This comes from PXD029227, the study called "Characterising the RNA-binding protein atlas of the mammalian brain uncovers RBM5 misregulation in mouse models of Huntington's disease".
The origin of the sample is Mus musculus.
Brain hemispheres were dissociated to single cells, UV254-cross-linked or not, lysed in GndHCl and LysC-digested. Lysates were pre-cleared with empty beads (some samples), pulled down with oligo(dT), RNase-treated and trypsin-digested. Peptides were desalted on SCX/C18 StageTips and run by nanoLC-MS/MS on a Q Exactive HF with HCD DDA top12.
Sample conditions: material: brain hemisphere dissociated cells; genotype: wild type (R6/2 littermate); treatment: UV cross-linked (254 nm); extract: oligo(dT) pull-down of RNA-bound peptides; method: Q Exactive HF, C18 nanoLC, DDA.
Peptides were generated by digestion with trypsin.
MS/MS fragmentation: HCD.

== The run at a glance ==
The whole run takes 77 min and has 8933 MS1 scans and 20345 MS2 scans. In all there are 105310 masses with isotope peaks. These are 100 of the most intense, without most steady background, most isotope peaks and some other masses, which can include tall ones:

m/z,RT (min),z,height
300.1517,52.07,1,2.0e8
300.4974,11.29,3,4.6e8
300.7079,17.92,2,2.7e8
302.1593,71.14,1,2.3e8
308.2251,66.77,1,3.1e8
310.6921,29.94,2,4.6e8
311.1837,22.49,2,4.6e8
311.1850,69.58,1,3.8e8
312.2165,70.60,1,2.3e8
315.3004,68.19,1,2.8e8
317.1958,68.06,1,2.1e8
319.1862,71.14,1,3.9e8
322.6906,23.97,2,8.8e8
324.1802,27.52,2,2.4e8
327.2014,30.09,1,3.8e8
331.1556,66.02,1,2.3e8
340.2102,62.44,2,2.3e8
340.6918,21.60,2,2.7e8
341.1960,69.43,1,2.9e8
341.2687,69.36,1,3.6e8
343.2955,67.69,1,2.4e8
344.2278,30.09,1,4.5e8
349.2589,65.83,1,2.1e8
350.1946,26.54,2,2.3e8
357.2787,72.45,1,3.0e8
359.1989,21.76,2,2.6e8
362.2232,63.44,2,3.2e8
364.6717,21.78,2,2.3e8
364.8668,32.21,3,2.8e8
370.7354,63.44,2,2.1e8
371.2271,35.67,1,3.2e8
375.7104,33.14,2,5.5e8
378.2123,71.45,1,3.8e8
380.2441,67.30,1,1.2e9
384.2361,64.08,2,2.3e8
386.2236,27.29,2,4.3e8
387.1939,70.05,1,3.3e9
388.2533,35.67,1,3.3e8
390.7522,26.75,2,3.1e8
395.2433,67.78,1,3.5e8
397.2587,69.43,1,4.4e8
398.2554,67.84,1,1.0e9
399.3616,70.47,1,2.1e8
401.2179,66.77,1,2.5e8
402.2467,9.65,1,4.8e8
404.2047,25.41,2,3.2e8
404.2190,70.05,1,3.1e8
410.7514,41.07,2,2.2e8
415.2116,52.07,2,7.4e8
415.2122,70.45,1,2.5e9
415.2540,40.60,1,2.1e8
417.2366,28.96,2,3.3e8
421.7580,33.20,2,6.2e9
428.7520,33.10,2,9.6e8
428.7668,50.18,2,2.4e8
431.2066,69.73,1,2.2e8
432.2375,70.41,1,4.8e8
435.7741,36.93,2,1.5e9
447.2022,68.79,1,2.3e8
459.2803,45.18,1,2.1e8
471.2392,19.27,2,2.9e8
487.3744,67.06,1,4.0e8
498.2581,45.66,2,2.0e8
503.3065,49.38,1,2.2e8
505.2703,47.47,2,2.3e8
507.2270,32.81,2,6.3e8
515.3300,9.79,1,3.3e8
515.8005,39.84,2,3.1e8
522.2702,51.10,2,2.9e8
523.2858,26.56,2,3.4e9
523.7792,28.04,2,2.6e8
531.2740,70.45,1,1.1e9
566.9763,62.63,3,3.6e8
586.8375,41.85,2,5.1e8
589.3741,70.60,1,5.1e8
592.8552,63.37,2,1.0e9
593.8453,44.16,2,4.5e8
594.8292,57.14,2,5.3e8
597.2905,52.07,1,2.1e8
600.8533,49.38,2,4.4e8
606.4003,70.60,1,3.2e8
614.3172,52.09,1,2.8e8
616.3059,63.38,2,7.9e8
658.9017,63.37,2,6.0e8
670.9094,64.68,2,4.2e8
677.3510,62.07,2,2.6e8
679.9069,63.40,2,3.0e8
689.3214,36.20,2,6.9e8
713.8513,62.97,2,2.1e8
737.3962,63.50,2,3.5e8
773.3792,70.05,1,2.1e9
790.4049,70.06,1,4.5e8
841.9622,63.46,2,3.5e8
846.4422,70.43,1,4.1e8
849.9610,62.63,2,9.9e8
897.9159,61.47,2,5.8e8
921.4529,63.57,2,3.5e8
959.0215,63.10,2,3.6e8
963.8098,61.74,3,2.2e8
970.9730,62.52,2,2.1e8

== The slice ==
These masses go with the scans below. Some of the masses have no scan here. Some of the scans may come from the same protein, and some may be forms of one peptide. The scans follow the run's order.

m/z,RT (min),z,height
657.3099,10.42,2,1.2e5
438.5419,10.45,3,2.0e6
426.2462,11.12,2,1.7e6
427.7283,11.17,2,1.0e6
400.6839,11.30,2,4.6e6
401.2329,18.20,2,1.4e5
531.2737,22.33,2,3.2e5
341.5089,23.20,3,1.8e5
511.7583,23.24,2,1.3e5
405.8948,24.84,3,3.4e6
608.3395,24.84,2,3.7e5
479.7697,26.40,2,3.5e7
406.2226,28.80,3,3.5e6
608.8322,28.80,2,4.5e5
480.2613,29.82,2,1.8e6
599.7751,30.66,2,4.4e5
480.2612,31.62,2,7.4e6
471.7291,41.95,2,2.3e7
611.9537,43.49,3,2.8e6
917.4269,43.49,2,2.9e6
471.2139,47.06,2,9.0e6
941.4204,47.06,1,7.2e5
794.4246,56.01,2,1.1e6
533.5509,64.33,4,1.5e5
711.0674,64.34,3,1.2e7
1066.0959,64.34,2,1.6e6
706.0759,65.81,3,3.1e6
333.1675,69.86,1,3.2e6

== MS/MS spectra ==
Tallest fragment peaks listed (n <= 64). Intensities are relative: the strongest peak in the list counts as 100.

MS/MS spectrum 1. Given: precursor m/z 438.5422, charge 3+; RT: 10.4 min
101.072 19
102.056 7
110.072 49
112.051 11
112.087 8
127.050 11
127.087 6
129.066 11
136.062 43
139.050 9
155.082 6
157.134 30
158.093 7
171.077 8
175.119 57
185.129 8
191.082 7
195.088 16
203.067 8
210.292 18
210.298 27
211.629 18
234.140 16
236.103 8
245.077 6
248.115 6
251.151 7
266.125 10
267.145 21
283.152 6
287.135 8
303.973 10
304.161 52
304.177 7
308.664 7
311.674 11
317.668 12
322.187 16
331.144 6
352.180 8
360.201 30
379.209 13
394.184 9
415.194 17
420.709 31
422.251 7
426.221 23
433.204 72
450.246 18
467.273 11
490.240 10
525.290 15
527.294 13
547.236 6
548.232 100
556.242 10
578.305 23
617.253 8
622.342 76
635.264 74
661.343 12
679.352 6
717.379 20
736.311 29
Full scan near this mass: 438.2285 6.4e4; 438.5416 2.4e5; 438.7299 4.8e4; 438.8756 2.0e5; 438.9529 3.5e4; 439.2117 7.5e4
Call: ALHGAQTSDEER
Estimated probability: 99%
Next best: none in contention
Protein: SRA stem-loop-interacting RNA-binding protein, mitochondrial (Slirp, Q9D8T7)
Ion assignments: 548.23 (y4), 635.26 (y5), 433.20 (y3), 175.12 (y1), 304.16 (y2), 110.07 (imm H), 157.13 (a2), 736.31 (y6), 578.31 (b6), 101.07 (imm Q), 450.25 (b5), 415.19 (y3-H2O), 195.09 (HG internal), 322.19 (b3), 379.21 (b4), 661.34 (b7-H2O), 129.07 (GA internal), 556.24 (y10-H2O^2), 266.13 (HGA internal), 394.18 (HGAQ internal), 112.09 (imm R-NH3), 203.07 (SD internal), 617.25 (y5-H2O), 185.13 (b2), 287.14 (y2-NH3), 422.25 (a5), 251.15 (LH internal), 158.09 (y1-NH3), 102.06 (imm E), 304.18 (b3-H2O), 245.08 (DE internal), 679.35 (b7)

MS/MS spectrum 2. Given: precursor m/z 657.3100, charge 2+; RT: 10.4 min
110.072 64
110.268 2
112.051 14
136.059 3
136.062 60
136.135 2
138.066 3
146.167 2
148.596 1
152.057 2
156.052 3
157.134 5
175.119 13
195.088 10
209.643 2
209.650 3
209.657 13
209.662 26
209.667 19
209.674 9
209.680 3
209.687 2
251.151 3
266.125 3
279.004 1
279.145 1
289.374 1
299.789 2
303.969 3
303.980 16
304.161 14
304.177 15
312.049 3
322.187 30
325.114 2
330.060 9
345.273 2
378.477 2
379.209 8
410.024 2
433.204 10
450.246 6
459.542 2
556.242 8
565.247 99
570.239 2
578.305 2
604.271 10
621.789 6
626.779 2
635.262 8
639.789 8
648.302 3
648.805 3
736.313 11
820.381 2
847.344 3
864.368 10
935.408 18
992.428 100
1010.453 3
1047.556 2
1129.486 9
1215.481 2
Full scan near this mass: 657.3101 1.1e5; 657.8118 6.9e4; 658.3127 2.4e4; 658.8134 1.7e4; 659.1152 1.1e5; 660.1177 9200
Same neutral mass as scan 1, in a different charge state and at about the same time. The peaks in common include scan 1's b4, b5, b6, y1, y2, y3, y5 and y6.
Call: ALHGAQTSDEER
Estimated probability: 99%
Next best: none in contention
Protein: SRA stem-loop-interacting RNA-binding protein, mitochondrial (Slirp, Q9D8T7)
Ion assignments: 992.43 (y9), 565.25 (y10^2), 110.07 (imm H), 322.19 (b3), 935.41 (y8), 304.18 (b3-H2O), 304.16 (y2), 175.12 (y1), 736.31 (y6), 864.37 (y7), 433.20 (y3), 195.09 (HG internal), 1129.49 (y10), 556.24 (y10-H2O^2), 635.26 (y5), 379.21 (b4), 621.79 (y11^2), 450.25 (b5), 157.13 (a2), 266.13 (HGA internal), 847.34 (y7-NH3), 648.81 (parent-H2O^2 13C), 251.15 (LH internal), 1010.45 (b10), 648.30 (parent-H2O^2), 578.31 (b6)

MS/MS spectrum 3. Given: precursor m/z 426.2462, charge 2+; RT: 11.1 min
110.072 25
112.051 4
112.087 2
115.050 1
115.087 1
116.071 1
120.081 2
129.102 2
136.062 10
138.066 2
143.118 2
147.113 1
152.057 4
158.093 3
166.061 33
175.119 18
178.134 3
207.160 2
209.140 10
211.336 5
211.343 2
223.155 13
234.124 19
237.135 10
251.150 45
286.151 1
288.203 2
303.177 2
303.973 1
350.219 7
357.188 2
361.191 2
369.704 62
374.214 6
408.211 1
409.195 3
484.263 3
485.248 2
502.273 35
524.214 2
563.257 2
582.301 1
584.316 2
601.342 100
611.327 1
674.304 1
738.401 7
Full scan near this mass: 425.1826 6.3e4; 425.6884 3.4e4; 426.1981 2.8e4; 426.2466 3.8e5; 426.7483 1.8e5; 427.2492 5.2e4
Call: IHVQAQR
Estimated probability: 99%
Next best: none in contention
Protein: SRA stem-loop-interacting RNA-binding protein, mitochondrial (Slirp, Q9D8T7)
Ion assignments: 601.34 (y5), 369.70 (y6^2), 251.15 (b2), 502.27 (y4), 110.07 (imm H), 175.12 (y1), 223.16 (a2), 209.14 (HV-CO internal), 237.14 (HV internal), 350.22 (b3), 738.40 (y6), 374.21 (y3), 158.09 (y1-NH3), 484.26 (y4-H2O), 485.25 (y4-NH3), 361.19 (y6-NH3^2), 584.32 (y5-NH3), 112.09 (imm R-NH3), 303.18 (y2), 357.19 (y3-NH3), 286.15 (y2-NH3)

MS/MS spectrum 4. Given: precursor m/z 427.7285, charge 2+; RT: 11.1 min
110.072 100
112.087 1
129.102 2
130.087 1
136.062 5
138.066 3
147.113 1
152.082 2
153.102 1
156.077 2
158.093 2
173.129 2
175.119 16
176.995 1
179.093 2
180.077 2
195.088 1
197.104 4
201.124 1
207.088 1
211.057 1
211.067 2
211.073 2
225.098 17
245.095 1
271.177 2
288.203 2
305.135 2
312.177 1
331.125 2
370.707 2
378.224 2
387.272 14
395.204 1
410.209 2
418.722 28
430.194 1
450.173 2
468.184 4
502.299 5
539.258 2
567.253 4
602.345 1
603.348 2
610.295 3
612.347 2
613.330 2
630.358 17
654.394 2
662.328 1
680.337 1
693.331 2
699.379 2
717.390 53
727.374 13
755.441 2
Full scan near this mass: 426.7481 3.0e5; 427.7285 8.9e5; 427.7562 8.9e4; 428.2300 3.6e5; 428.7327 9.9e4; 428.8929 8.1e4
Call: HSQDVLR
Estimated probability: 99%
Next best: none in contention
Protein: Calcium-dependent secretion activator 1 (Cadps, Q80TJ1)
Ion assignments: 110.07 (imm H), 717.39 (y6), 418.72 (parent-H2O^2), 630.36 (y5), 225.10 (b2), 175.12 (y1), 387.27 (y3), 502.30 (y4), 567.25 (b5), 468.18 (b4), 197.10 (a2), 699.38 (y6-H2O), 158.09 (y1-NH3), 613.33 (y5-NH3), 271.18 (y2-NH3), 450.17 (b4-H2O), 331.13 (SQD internal), 539.26 (a5), 612.35 (y5-H2O), 288.20 (y2), 680.34 (b6), 430.19 (SQDV internal), 112.09 (imm R-NH3), 207.09 (b2-H2O), 662.33 (b6-H2O)

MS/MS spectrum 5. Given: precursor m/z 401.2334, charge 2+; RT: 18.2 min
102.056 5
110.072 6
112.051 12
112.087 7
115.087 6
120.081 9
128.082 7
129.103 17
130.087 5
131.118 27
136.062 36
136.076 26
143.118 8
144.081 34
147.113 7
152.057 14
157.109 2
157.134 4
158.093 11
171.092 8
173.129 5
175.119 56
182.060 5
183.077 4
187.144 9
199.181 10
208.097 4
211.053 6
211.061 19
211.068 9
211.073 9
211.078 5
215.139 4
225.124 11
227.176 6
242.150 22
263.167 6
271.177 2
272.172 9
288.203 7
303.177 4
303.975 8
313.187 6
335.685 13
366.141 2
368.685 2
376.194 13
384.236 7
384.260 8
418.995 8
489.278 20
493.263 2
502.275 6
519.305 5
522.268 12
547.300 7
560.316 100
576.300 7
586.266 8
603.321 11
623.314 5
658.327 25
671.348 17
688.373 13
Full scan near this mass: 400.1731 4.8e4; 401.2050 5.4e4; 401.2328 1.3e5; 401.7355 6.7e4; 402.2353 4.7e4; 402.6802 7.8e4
Call: LQALSNR
Estimated probability: 95%
Next best: none in contention
Protein: ARF GTPase-activating protein GIT1 (Git1, Q68FF6)
Ion assignments: 560.32 (y5), 175.12 (y1), 242.15 (b2), 489.28 (y4), 671.35 (y6-NH3), 688.37 (y6), 376.19 (y3), 335.69 (y6-H2O^2), 225.12 (b2-NH3), 158.09 (y1-NH3), 112.09 (imm R-NH3), 313.19 (b3), 157.11 (y1-H2O)

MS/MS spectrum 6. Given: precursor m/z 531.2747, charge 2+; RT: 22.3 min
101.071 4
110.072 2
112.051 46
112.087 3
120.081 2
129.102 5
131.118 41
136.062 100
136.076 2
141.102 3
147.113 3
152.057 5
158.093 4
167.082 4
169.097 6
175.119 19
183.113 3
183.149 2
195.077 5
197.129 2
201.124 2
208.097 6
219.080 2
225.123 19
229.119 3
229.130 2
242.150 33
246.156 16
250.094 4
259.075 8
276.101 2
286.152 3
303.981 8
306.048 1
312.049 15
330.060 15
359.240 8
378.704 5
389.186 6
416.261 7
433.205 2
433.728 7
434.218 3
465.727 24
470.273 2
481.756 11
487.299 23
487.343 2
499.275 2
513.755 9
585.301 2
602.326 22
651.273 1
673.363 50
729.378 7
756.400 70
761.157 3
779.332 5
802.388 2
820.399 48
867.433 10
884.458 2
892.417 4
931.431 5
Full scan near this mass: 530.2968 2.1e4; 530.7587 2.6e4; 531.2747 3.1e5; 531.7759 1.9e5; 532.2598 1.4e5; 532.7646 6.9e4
Call: LQM[Oxidation]ADQIAR
Estimated probability: 99%
Next best: none in contention
Protein: Calcium-dependent secretion activator 1 (Cadps, Q80TJ1)
Ion assignments: 756.40 (y7-CH4SO), 673.36 (y6), 820.40 (y7), 242.15 (b2), 465.73 (y8-H2O^2), 487.30 (y4), 602.33 (y5), 175.12 (y1), 225.12 (b2-NH3), 246.16 (y2), 359.24 (y3), 389.19 (b3), 931.43 (y8-NH3), 158.09 (y1-NH3), 101.07 (imm Q), 112.09 (imm R-NH3), 229.13 (y2-NH3), 884.46 (y8-CH4SO), 470.27 (y4-NH3), 802.39 (y7-H2O), 585.30 (y5-NH3), 499.28 (parent-CH4SO^2)

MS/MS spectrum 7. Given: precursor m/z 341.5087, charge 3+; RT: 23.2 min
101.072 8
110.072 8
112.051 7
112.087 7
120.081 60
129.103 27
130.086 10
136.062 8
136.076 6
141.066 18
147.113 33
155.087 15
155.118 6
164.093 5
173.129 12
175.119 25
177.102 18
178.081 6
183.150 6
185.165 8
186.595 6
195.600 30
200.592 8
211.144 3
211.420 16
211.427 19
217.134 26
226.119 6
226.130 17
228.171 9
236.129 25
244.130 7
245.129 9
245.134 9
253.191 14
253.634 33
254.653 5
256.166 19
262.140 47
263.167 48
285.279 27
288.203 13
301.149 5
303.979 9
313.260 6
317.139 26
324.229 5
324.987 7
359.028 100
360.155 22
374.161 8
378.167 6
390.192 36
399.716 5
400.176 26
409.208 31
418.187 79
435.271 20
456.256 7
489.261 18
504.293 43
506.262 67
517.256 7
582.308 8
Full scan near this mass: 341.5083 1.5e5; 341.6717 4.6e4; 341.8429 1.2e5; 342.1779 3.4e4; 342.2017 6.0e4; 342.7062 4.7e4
Call: RC[Carbamidomethyl]TVPFDK
Estimated probability: 99%
Next best: none in contention
Protein: SRA stem-loop-interacting RNA-binding protein, mitochondrial (Slirp, Q9D8T7)
Ion assignments: 418.19 (b3), 506.26 (y4), 120.08 (imm F), 262.14 (y2), 390.19 (a3), 253.63 (y4^2), 147.11 (y1), 409.21 (y3), 129.10 (y1-H2O), 400.18 (b3-H2O), 317.14 (b2), 236.13 (y6^3), 360.16 (PFD internal), 489.26 (a4), 130.09 (y1-NH3), 200.59 (b3-H2O^2), 112.09 (imm R-NH3), 244.13 (y2-H2O), 517.26 (b4)

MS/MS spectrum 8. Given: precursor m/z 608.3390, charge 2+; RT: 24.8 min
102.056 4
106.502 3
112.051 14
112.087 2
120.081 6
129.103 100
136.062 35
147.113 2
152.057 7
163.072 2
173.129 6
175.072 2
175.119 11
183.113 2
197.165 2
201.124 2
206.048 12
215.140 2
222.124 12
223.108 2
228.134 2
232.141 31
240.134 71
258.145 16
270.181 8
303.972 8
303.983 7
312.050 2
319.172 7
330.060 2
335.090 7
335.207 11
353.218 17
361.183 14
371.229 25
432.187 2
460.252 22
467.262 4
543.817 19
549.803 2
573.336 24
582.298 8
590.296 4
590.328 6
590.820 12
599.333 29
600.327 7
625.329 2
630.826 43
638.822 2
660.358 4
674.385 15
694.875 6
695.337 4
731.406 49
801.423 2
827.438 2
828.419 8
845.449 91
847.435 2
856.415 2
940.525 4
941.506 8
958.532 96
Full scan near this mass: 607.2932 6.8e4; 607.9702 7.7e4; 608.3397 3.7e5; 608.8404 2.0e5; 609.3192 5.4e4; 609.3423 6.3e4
Call: EKLNGTIVEGR
Estimated probability: 99%
Next best: none in contention
Protein: RNA binding protein fox-1 homolog 3 (Rbfox3, Q8BIF2)
Ion assignments: 958.53 (y9), 845.45 (y8), 240.13 (b2-H2O), 731.41 (y7), 232.14 (y2), 599.33 (parent-H2O^2), 371.23 (b3), 573.34 (y5), 460.25 (y4), 543.82 (y10^2), 353.22 (b3-H2O), 258.15 (b2), 674.39 (y6), 361.18 (y3), 175.12 (y1), 941.51 (y9-NH3), 828.42 (y8-NH3), 467.26 (b4-H2O), 102.06 (a1), 940.53 (y9-H2O), 228.13 (LN internal), 827.44 (y8-H2O), 625.33 (b6-H2O), 112.09 (imm R-NH3), 215.14 (TI internal)

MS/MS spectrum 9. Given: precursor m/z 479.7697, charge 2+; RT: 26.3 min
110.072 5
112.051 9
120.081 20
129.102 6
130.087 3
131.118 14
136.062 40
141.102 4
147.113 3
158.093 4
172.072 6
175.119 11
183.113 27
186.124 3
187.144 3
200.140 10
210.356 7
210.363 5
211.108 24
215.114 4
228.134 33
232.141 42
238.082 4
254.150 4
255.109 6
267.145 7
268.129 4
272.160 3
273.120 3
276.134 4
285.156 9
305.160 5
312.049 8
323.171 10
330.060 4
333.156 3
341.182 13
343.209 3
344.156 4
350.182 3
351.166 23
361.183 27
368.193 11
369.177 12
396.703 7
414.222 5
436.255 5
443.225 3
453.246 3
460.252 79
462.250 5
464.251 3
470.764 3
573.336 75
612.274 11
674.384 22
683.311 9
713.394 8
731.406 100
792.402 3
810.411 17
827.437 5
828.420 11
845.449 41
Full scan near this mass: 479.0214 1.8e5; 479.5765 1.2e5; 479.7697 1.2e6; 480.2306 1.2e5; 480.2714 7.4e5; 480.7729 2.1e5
Compared with scan 8, this peptide measures about 257.14 Da lighter. The peaks in common include scan 8's y1, y2, y3, y4, y5, y6, y7 and y8.
Call: LNGTIVEGR
Estimated probability: 99%
Next best: none in contention
Protein: RNA binding protein fox-1 homolog 3 (Rbfox3, Q8BIF2)
Ion assignments: 731.41 (y7), 460.25 (y4), 573.34 (y5), 232.14 (y2), 845.45 (y8), 228.13 (b2), 361.18 (y3), 211.11 (b2-NH3), 674.38 (y6), 369.18 (b4-NH3), 175.12 (y1), 368.19 (b4-H2O), 828.42 (y8-NH3), 200.14 (a2), 285.16 (b3), 713.39 (y7-H2O), 267.15 (b3-H2O), 255.11 (NGT-H2O internal), 172.07 (NG internal), 414.22 (y8-H2O^2), 827.44 (y8-H2O), 215.11 (y2-NH3), 158.09 (y1-NH3), 268.13 (b3-NH3), 254.15 (GTI-H2O internal), 344.16 (y3-NH3), 443.23 (y4-NH3), 470.76 (parent-H2O^2), 272.16 (GTI internal), 273.12 (NGT internal)

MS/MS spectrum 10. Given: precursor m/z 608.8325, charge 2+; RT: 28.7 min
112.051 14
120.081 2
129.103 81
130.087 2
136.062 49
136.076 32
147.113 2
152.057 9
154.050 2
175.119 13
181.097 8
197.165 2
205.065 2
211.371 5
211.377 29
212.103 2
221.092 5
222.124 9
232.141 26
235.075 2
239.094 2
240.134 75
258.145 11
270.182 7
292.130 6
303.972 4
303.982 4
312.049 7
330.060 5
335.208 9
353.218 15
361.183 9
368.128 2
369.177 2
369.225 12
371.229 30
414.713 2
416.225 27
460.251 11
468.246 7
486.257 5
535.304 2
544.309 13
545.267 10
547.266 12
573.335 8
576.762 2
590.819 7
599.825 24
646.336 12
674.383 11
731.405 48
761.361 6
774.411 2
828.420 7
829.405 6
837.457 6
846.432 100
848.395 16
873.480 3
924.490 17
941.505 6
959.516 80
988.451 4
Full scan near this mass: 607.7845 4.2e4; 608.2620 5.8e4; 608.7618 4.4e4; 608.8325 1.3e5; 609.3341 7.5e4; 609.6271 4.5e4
Relative to scan 8, this peptide measures about 0.99 Da heavier. Recurring here: scan 8's b3, y1, y2, y3, y4, y5, y6 and y7. Shifted by that mass, divided by the ion's charge: scan 8's y8 to 846.43, y9 to 959.52, y10^2 to 544.31.
Call: EKLN[Deamidated]GTIVEGR
Estimated probability: 99%
Next best: none in contention
Protein: RNA binding protein fox-1 homolog 3 (Rbfox3, Q8BIF2)
Ion assignments: 846.43 (y8), 959.52 (y9), 240.13 (b2-H2O), 731.41 (y7), 371.23 (b3), 232.14 (y2), 599.83 (parent-H2O^2), 353.22 (b3-H2O), 175.12 (y1), 544.31 (y10^2), 258.15 (b2), 460.25 (y4), 674.38 (y6), 361.18 (y3), 573.34 (y5), 468.25 (b4-H2O), 828.42 (y8-H2O), 941.51 (y9-H2O), 829.41 (y8-NH3), 486.26 (b4), 535.30 (y10-H2O^2), 414.71 (y8-H2O^2)

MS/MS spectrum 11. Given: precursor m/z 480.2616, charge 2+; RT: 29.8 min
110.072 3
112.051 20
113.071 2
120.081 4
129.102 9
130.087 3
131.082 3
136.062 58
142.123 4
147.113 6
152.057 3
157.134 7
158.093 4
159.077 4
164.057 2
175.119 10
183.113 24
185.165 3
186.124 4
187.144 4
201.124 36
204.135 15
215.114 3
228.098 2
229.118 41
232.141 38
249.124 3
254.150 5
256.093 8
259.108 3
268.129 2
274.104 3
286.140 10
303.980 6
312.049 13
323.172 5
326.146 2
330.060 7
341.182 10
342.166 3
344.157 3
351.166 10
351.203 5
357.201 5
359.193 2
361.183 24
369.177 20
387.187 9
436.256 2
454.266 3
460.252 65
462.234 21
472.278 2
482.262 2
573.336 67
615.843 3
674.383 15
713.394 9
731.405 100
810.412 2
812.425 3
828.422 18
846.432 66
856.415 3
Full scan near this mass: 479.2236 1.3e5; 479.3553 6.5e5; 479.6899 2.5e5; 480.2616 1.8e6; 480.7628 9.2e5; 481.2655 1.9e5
Compared with scan 9, the neutral mass is about 0.98 Da heavier. Shared peaks include scan 9's y1, y2, y3, y4, y5, y6 and y7. Moved by the same mass: that scan's b2 to 229.12, b3 to 286.14, y8 to 846.43.
Call: LN[Deamidated]GTIVEGR
Estimated probability: 99%
Next best: none in contention
Protein: RNA binding protein fox-1 homolog 3 (Rbfox3, Q8BIF2)
Ion assignments: 731.41 (y7), 573.34 (y5), 846.43 (y8), 460.25 (y4), 229.12 (b2), 232.14 (y2), 201.12 (a2), 361.18 (y3), 369.18 (b4-H2O), 828.42 (y8-H2O), 674.38 (y6), 286.14 (b3), 175.12 (y1), 387.19 (b4), 713.39 (y7-H2O), 256.09 (N[Deamidated]GT-H2O internal), 357.20 (y7-H2O^2), 159.08 (GT internal), 158.09 (y1-NH3), 215.11 (y2-NH3), 131.08 (GT-CO internal), 274.10 (N[Deamidated]GT internal), 344.16 (y3-NH3), 359.19 (a4), 482.26 (b5-H2O), 268.13 (b3-H2O)

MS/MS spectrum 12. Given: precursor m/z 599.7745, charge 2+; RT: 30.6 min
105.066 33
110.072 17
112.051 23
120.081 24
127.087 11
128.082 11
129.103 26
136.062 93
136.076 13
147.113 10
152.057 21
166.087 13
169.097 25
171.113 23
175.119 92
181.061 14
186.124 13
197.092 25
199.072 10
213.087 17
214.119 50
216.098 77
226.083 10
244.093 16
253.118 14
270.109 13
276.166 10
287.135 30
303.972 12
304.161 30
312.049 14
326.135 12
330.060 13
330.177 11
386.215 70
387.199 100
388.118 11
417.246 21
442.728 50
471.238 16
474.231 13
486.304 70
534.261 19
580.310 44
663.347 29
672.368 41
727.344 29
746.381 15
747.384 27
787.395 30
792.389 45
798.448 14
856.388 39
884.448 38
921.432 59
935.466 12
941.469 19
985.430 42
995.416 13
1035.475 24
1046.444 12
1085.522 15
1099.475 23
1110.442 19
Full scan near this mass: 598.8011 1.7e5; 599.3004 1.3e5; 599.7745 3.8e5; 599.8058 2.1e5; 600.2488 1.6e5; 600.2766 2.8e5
Call: VNEEM[Oxidation]YIER
Estimated probability: 99%
Next best: none in contention
Protein: Calcium-dependent secretion activator 1 (Cadps, Q80TJ1)
Ion assignments: 175.12 (y1), 921.43 (y7-CH4SO), 214.12 (b2), 792.39 (y6-CH4SO), 580.31 (y4), 985.43 (y7), 856.39 (y6), 304.16 (y2), 287.14 (y2-NH3), 663.35 (y5-CH4SO), 727.34 (y5), 197.09 (b2-NH3), 1035.48 (y8-CH4SO), 1099.48 (y8), 417.25 (y3), 186.12 (a2), 136.08 (imm Y), 326.14 (b3-NH3)

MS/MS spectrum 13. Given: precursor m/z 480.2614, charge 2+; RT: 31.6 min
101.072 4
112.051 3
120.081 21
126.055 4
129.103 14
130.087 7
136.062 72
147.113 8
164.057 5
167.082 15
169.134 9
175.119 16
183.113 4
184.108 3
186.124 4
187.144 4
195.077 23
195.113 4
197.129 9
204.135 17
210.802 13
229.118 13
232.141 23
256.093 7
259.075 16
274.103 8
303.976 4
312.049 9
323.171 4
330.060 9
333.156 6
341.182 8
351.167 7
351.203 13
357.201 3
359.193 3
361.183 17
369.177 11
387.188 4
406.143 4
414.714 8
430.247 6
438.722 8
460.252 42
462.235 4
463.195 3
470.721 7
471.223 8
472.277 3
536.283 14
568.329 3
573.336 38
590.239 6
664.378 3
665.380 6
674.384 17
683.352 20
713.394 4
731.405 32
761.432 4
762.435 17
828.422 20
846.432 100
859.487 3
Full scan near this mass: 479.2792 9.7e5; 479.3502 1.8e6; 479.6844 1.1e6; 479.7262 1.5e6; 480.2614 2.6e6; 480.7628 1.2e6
Same precursor as scan 11, but 2 min later. Shared peaks include scan 11's y1, y2, y3, y4, y5, y6, y7 and y8.
Call: LN[Deamidated]GTIVEGR
Estimated probability: 99%
Next best: none in contention
Protein: RNA binding protein fox-1 homolog 3 (Rbfox3, Q8BIF2)
Ion assignments: 846.43 (y8), 460.25 (y4), 573.34 (y5), 731.41 (y7), 232.14 (y2), 828.42 (y8-H2O), 361.18 (y3), 674.38 (y6), 175.12 (y1), 229.12 (b2), 369.18 (b4-H2O), 274.10 (N[Deamidated]GT internal), 414.71 (y8-H2O^2), 256.09 (N[Deamidated]GT-H2O internal), 713.39 (y7-H2O), 387.19 (b4), 357.20 (y7-H2O^2), 359.19 (a4)

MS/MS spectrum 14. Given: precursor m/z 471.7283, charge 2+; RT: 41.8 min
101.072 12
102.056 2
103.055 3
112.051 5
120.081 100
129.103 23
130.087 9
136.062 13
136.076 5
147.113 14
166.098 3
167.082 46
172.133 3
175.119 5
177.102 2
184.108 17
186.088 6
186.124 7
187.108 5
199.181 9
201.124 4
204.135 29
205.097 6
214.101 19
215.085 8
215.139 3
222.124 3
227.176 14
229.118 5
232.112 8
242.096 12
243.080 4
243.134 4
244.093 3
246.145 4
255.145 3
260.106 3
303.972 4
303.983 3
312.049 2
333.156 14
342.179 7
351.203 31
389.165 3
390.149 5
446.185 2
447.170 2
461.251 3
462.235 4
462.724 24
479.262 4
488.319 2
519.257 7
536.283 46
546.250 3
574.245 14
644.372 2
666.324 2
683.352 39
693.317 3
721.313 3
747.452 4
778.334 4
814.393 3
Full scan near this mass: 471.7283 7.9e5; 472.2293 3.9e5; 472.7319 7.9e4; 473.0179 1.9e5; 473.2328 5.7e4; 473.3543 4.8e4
Call: QMFGQFGK
Estimated probability: 99%
Next best: none in contention
Protein: RNA binding protein fox-1 homolog 3 (Rbfox3, Q8BIF2) (or a close relative)
Ion assignments: 120.08 (imm F), 536.28 (y5), 683.35 (y6), 351.20 (y3), 204.14 (y2), 462.72 (parent-H2O^2), 129.10 (y1-H2O), 147.11 (y1), 333.16 (FGQ internal), 574.25 (b5-H2O), 242.10 (b2-H2O), 101.07 (a1), 130.09 (y1-NH3), 232.11 (a2), 186.12 (y2-H2O), 342.18 (y6^2), 519.26 (y5-NH3), 186.09 (GQ internal), 205.10 (FG internal), 187.11 (y2-NH3), 390.15 (b3-NH3), 778.33 (b7-H2O), 462.24 (y4-NH3), 479.26 (y4), 243.08 (b2-NH3), 260.11 (b2), 814.39 (y7), 721.31 (b6-H2O), 461.25 (y4-H2O), 389.17 (b3-H2O), 666.32 (y6-NH3), 446.19 (b4-H2O), 177.10 (FG-CO internal), 447.17 (b4-NH3)

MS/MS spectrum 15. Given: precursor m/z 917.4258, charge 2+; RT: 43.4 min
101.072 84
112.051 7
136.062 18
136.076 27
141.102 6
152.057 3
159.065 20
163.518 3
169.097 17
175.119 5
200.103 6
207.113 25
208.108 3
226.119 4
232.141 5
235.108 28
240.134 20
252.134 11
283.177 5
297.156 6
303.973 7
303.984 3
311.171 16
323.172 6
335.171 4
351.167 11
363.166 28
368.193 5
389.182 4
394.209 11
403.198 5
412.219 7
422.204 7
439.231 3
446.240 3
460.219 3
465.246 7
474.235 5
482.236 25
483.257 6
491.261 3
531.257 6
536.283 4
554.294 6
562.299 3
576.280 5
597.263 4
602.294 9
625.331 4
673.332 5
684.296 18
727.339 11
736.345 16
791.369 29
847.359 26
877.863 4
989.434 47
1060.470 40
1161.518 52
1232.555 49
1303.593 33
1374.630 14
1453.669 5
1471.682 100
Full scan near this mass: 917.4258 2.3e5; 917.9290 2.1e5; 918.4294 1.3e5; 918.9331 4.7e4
Call: YAQPAAATAAAYSDSYGR
Estimated probability: 99%
Next best: none in contention
Protein: RNA binding protein fox-1 homolog 3 (Rbfox3, Q8BIF2)
Ion assignments: 1471.68 (y15), 101.07 (imm Q), 1161.52 (y11), 1232.56 (y12), 989.43 (y9), 1060.47 (y10), 1303.59 (y13), 791.37 (y16-H2O^2), 235.11 (b2), 363.17 (b3), 136.08 (imm Y), 847.36 (y7), 207.11 (a2), 482.24 (y4), 240.13 (PAA internal), 684.30 (y6), 169.10 (PA internal), 736.35 (y15^2), 311.17 (PAAA internal), 1374.63 (y14), 727.34 (y15-H2O^2), 602.29 (b6), 412.22 (PAAAT internal), 141.10 (PA-CO internal), 531.26 (b5), 297.16 (AQP internal), 200.10 (AQ internal), 483.26 (PAAATA internal), 1453.67 (y15-H2O), 673.33 (b7), 175.12 (y1), 368.19 (AQPA internal), 232.14 (y2), 597.26 (y5), 335.17 (a3), 226.12 (QP internal), 460.22 (b4)

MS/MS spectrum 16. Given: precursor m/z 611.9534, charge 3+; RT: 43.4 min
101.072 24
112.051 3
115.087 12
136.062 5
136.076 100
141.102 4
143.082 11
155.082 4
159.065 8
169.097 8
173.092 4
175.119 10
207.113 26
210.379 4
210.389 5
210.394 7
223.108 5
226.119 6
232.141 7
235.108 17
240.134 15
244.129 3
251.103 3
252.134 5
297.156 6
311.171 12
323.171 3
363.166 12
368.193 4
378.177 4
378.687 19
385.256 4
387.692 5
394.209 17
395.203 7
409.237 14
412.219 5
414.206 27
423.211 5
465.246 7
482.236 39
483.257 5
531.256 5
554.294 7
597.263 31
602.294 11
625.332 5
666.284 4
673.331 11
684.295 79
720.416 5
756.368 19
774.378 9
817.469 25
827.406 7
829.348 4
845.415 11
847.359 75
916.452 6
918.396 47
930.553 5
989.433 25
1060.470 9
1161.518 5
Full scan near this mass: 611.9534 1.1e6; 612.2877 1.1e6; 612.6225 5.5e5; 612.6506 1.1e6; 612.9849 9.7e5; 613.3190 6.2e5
The same neutral mass as scan 15, at another charge and at about the same time. Recurring here: that scan's y2, y4, y5, y6, y7, y9, y10 and y11.
Call: YAQPAAATAAAYSDSYGR
Estimated probability: 99%
Next best: none in contention
Protein: RNA binding protein fox-1 homolog 3 (Rbfox3, Q8BIF2)
Ion assignments: 136.08 (imm Y), 684.30 (y6), 847.36 (y7), 918.40 (y8), 482.24 (y4), 597.26 (y5), 207.11 (a2), 989.43 (y9), 101.07 (imm Q), 756.37 (b8-H2O), 235.11 (b2), 240.13 (PAA internal), 363.17 (b3), 311.17 (PAAA internal), 602.29 (b6), 845.42 (b9), 673.33 (b7), 175.12 (y1), 774.38 (b8), 1060.47 (y10), 169.10 (PA internal), 827.41 (b9-H2O), 395.20 (y3), 232.14 (y2), 916.45 (b10), 226.12 (QP internal), 297.16 (AQP internal), 1161.52 (y11), 412.22 (PAAAT internal), 223.11 (YS-CO internal), 531.26 (b5), 483.26 (PAAATA internal), 829.35 (y7-H2O), 368.19 (AQPA internal), 141.10 (PA-CO internal), 155.08 (AT-H2O internal), 378.18 (y3-NH3), 666.28 (y6-H2O), 173.09 (AT internal), 251.10 (YS internal), 244.13 (AAT internal)
Likely also present: AASDIAM[Oxidation]TELPPTHPIR, charge 3, m/z 612.65; its peaks: 143.08 (b2), 385.26 (y3), 720.42 (y6), 817.47 (y7), 930.55 (y8)

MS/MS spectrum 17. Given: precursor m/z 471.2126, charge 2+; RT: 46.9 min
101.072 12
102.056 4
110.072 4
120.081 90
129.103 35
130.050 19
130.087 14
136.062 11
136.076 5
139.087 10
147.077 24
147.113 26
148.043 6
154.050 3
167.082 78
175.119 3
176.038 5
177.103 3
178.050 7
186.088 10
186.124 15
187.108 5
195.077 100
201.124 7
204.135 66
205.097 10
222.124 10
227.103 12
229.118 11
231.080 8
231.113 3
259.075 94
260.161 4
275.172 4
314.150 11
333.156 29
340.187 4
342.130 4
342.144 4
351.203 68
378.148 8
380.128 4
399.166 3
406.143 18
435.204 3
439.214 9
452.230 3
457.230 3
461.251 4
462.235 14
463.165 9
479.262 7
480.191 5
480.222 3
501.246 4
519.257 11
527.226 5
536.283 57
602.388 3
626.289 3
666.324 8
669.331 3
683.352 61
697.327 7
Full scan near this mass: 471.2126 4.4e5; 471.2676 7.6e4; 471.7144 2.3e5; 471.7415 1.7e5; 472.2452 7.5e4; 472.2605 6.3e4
Relative to scan 14, the neutral mass is about 1.03 Da lighter. The peaks in common include scan 14's y1, y2, y3, y4, y5 and y6. Shifted by that mass: scan 14's b2 to 259.08.
Call: [Gln->pyro-Glu]-QM[Oxidation]FGQFGK
Estimated probability: 99%
Next best: none in contention
Protein: RNA binding protein fox-1 homolog 3 (Rbfox3, Q8BIF2) (or a close relative)
Ion assignments: 195.08 (b2-CH4SO), 259.08 (b2), 120.08 (imm F), 351.20 (y3), 204.14 (y2), 683.35 (y6), 536.28 (y5), 129.10 (y1-H2O), 333.16 (FGQ internal), 147.11 (y1), 406.14 (b3), 186.12 (y2-H2O), 462.24 (y4-NH3), 130.09 (y1-NH3), 101.07 (imm Q), 519.26 (y5-NH3), 186.09 (GQ internal), 205.10 (FG internal), 439.21 (parent-CH4SO^2), 463.17 (b4), 231.08 (a2), 666.32 (y6-NH3), 378.15 (a3), 479.26 (y4), 527.23 (b5-CH4SO), 480.19 (M[Oxidation]FGQ internal), 187.11 (y2-NH3), 342.14 (b3-CH4SO), 461.25 (y4-H2O), 177.10 (FG-CO internal), 399.17 (b4-CH4SO), 480.22 (FGQF internal)

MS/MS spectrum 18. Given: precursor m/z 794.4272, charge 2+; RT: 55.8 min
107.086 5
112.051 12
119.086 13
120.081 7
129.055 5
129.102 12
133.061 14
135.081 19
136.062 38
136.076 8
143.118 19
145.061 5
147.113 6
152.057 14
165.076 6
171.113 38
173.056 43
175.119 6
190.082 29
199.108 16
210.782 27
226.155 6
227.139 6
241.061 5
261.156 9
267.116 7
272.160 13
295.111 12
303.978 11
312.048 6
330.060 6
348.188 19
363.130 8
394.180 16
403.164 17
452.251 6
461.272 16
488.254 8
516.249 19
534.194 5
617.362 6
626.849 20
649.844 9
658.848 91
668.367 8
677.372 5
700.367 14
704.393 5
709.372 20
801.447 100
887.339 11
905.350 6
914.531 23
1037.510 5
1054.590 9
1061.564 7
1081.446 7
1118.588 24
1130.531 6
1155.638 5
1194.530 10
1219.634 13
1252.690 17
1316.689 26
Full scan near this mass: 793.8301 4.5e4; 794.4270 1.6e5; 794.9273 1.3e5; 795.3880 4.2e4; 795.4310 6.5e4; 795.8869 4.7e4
Call: GLTPTGM[Oxidation]LPSGVLSGGK
Estimated probability: 99%
Next best: none in contention
Protein: Protein phosphatase 3 catalytic subunit alpha (Ppp3ca, P63328)
Ion assignments: 801.45 (y9), 658.85 (y14^2), 171.11 (b2), 1316.69 (y14), 1118.59 (y12), 914.53 (y10), 709.37 (y15^2), 626.85 (y14-CH4SO^2), 348.19 (y4), 143.12 (a2), 516.25 (PTGM[Oxidation]L internal), 1252.69 (y14-CH4SO), 403.16 (PTGM[Oxidation] internal), 199.11 (TP internal), 461.27 (y5), 700.37 (y15-H2O^2), 272.16 (b3), 1219.63 (y13), 129.10 (y1-H2O), 261.16 (y3), 1054.59 (y12-CH4SO), 649.84 (y14-H2O^2), 1061.56 (y11), 452.25 (b5-H2O), 147.11 (y1), 617.36 (y7), 1155.64 (y13-CH4SO), 704.39 (y8), 145.06 (SG internal), 677.37 (y15-CH4SO^2)

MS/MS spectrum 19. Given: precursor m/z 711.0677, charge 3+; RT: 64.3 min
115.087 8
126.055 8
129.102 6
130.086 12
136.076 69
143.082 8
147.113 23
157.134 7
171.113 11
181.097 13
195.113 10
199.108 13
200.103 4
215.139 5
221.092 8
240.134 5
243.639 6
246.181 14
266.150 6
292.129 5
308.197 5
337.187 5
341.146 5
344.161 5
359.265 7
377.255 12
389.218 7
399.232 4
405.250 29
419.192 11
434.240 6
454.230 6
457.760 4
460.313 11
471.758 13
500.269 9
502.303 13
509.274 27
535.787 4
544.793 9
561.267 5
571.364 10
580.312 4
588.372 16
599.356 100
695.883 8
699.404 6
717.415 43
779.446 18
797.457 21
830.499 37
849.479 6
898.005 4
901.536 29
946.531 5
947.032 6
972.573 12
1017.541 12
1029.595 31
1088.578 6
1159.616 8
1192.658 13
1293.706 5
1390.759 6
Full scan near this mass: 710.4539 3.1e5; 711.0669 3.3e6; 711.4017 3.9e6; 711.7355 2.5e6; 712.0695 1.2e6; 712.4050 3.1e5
Call: AAPPPPPIPTYGAALEQTLVK
Estimated probability: 99%
Next best: none in contention
Protein: RNA binding protein fox-1 homolog 3 (Rbfox3, Q8BIF2)
Ion assignments: 599.36 (PPPPPI internal), 136.08 (imm Y), 717.42 (y6), 830.50 (y7), 1029.60 (y10), 901.54 (y8), 405.25 (PPPI internal), 147.11 (y1), 588.37 (y5), 246.18 (y2), 199.11 (PT internal), 181.10 (PT-H2O internal), 502.30 (PPPPI internal), 1192.66 (y11), 972.57 (y9), 130.09 (y1-NH3), 419.19 (PTYG internal), 460.31 (y4), 171.11 (PT-CO internal), 195.11 (PP internal), 143.08 (b2), 115.09 (a2), 1159.62 (b12), 695.88 (y13^2), 221.09 (YG internal), 389.22 (PPPP internal), 359.27 (y3), 434.24 (b5), 266.15 (APP internal), 947.03 (y18^2 13C), 849.48 (y16^2), 1390.76 (y13), 129.10 (y1-H2O), 699.40 (y6-H2O), 337.19 (b4), 308.20 (PPI internal), 292.13 (YGA internal), 240.13 (b3), 561.27 (PTYGAA internal), 946.53 (y18^2), 215.14 (TL internal), 1293.71 (y12), 200.10 (GAA internal), 898.01 (y17^2)

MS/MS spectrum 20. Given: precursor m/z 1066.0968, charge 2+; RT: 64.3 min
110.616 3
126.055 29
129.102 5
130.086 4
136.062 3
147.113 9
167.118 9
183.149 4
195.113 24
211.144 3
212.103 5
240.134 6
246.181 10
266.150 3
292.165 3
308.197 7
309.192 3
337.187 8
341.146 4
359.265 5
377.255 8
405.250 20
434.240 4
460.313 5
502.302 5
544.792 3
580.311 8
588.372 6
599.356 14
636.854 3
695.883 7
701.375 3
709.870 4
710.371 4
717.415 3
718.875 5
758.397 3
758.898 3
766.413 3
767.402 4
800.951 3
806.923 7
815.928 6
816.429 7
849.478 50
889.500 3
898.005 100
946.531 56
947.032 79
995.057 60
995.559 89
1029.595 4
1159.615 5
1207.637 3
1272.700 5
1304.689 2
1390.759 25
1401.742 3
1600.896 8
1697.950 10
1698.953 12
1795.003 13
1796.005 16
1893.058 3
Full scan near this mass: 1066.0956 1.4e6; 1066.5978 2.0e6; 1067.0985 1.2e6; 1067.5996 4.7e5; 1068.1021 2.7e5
The same neutral mass as scan 19, at another charge and at about the same time. Recurring here: that scan's y5, y6, y10, y13, y13^2, y16^2, y17^2 and y18^2.
Call: AAPPPPPIPTYGAALEQTLVK
Estimated probability: 99%
Next best: none in contention
Protein: RNA binding protein fox-1 homolog 3 (Rbfox3, Q8BIF2)
Ion assignments: 898.01 (y17^2), 995.56 (y19^2 13C), 947.03 (y18^2 13C), 995.06 (y19^2), 946.53 (y18^2), 849.48 (y16^2), 1390.76 (y13), 195.11 (PP internal), 405.25 (PPPI internal), 1796.01 (y17 13C), 599.36 (PPPPPI internal), 1795.00 (y17), 1698.95 (y16 13C), 246.18 (y2), 1697.95 (y16), 167.12 (PP-CO internal), 147.11 (y1), 1600.90 (y15), 337.19 (b4), 308.20 (PPI internal), 695.88 (y13^2), 588.37 (y5), 240.13 (b3), 359.27 (y3), 460.31 (y4), 502.30 (PPPPI internal), 129.10 (y1-H2O), 1159.62 (b12), 1029.60 (y10), 183.15 (PI-CO internal), 434.24 (b5), 130.09 (y1-NH3), 266.15 (APP internal), 309.19 (a4), 800.95 (y15^2), 717.42 (y6), 292.17 (PPP internal), 211.14 (PI internal)

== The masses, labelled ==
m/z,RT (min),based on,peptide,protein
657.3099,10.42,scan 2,ALHGAQTSDEER,Slirp
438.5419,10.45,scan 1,ALHGAQTSDEER,Slirp
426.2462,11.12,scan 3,IHVQAQR,Slirp
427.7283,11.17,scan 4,HSQDVLR,Cadps
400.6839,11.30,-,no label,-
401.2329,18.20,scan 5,LQALSNR,Git1
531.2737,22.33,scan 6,LQM[Oxidation]ADQIAR,Cadps
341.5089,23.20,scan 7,RC[Carbamidomethyl]TVPFDK,Slirp
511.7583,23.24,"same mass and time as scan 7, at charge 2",RC[Carbamidomethyl]TVPFDK,Slirp
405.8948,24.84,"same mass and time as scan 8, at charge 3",EKLNGTIVEGR,Rbfox3
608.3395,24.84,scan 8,EKLNGTIVEGR,Rbfox3
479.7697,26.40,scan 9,LNGTIVEGR,Rbfox3
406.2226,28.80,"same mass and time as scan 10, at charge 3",EKLN[Deamidated]GTIVEGR,Rbfox3
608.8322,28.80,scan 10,EKLN[Deamidated]GTIVEGR,Rbfox3
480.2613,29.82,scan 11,LN[Deamidated]GTIVEGR,Rbfox3
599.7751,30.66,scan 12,VNEEM[Oxidation]YIER,Cadps
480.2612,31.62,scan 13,LN[Deamidated]GTIVEGR,Rbfox3
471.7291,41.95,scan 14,QMFGQFGK,Rbfox3 (or a close relative)
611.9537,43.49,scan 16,YAQPAAATAAAYSDSYGR,Rbfox3
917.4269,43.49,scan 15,YAQPAAATAAAYSDSYGR,Rbfox3
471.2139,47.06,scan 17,[Gln->pyro-Glu]-QM[Oxidation]FGQFGK,Rbfox3 (or a close relative)
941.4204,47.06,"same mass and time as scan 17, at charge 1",[Gln->pyro-Glu]-QM[Oxidation]FGQFGK,Rbfox3 (or a close relative)
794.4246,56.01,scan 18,GLTPTGM[Oxidation]LPSGVLSGGK,Ppp3ca
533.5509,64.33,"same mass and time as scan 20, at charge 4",AAPPPPPIPTYGAALEQTLVK,Rbfox3
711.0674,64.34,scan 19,AAPPPPPIPTYGAALEQTLVK,Rbfox3
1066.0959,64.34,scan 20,AAPPPPPIPTYGAALEQTLVK,Rbfox3
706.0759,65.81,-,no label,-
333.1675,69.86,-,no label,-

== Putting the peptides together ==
- Scans 1, 2, 3 and 7: 3 peptides of SRA stem-loop-interacting RNA-binding protein, mitochondrial (Slirp, Q9D8T7). These scans cover residues 47-54, 89-95 and 98-109 of its 112 residues.
- Scans 4, 6 and 12: 3 peptides of Calcium-dependent secretion activator 1 (Cadps, Q80TJ1). These scans cover residues 313-321, 1241-1247 and 1250-1258 of its 1355 residues.
- Scans 8, 9, 10, 11, 13, 14, 15, 16, 17, 19 and 20: 5 peptides of RNA binding protein fox-1 homolog 3 (Rbfox3, Q8BIF2). These scans cover residues 117-124, 156-166, 240-260 and 320-337 of its 374 residues. 1 of the peptides could also come from a close relative.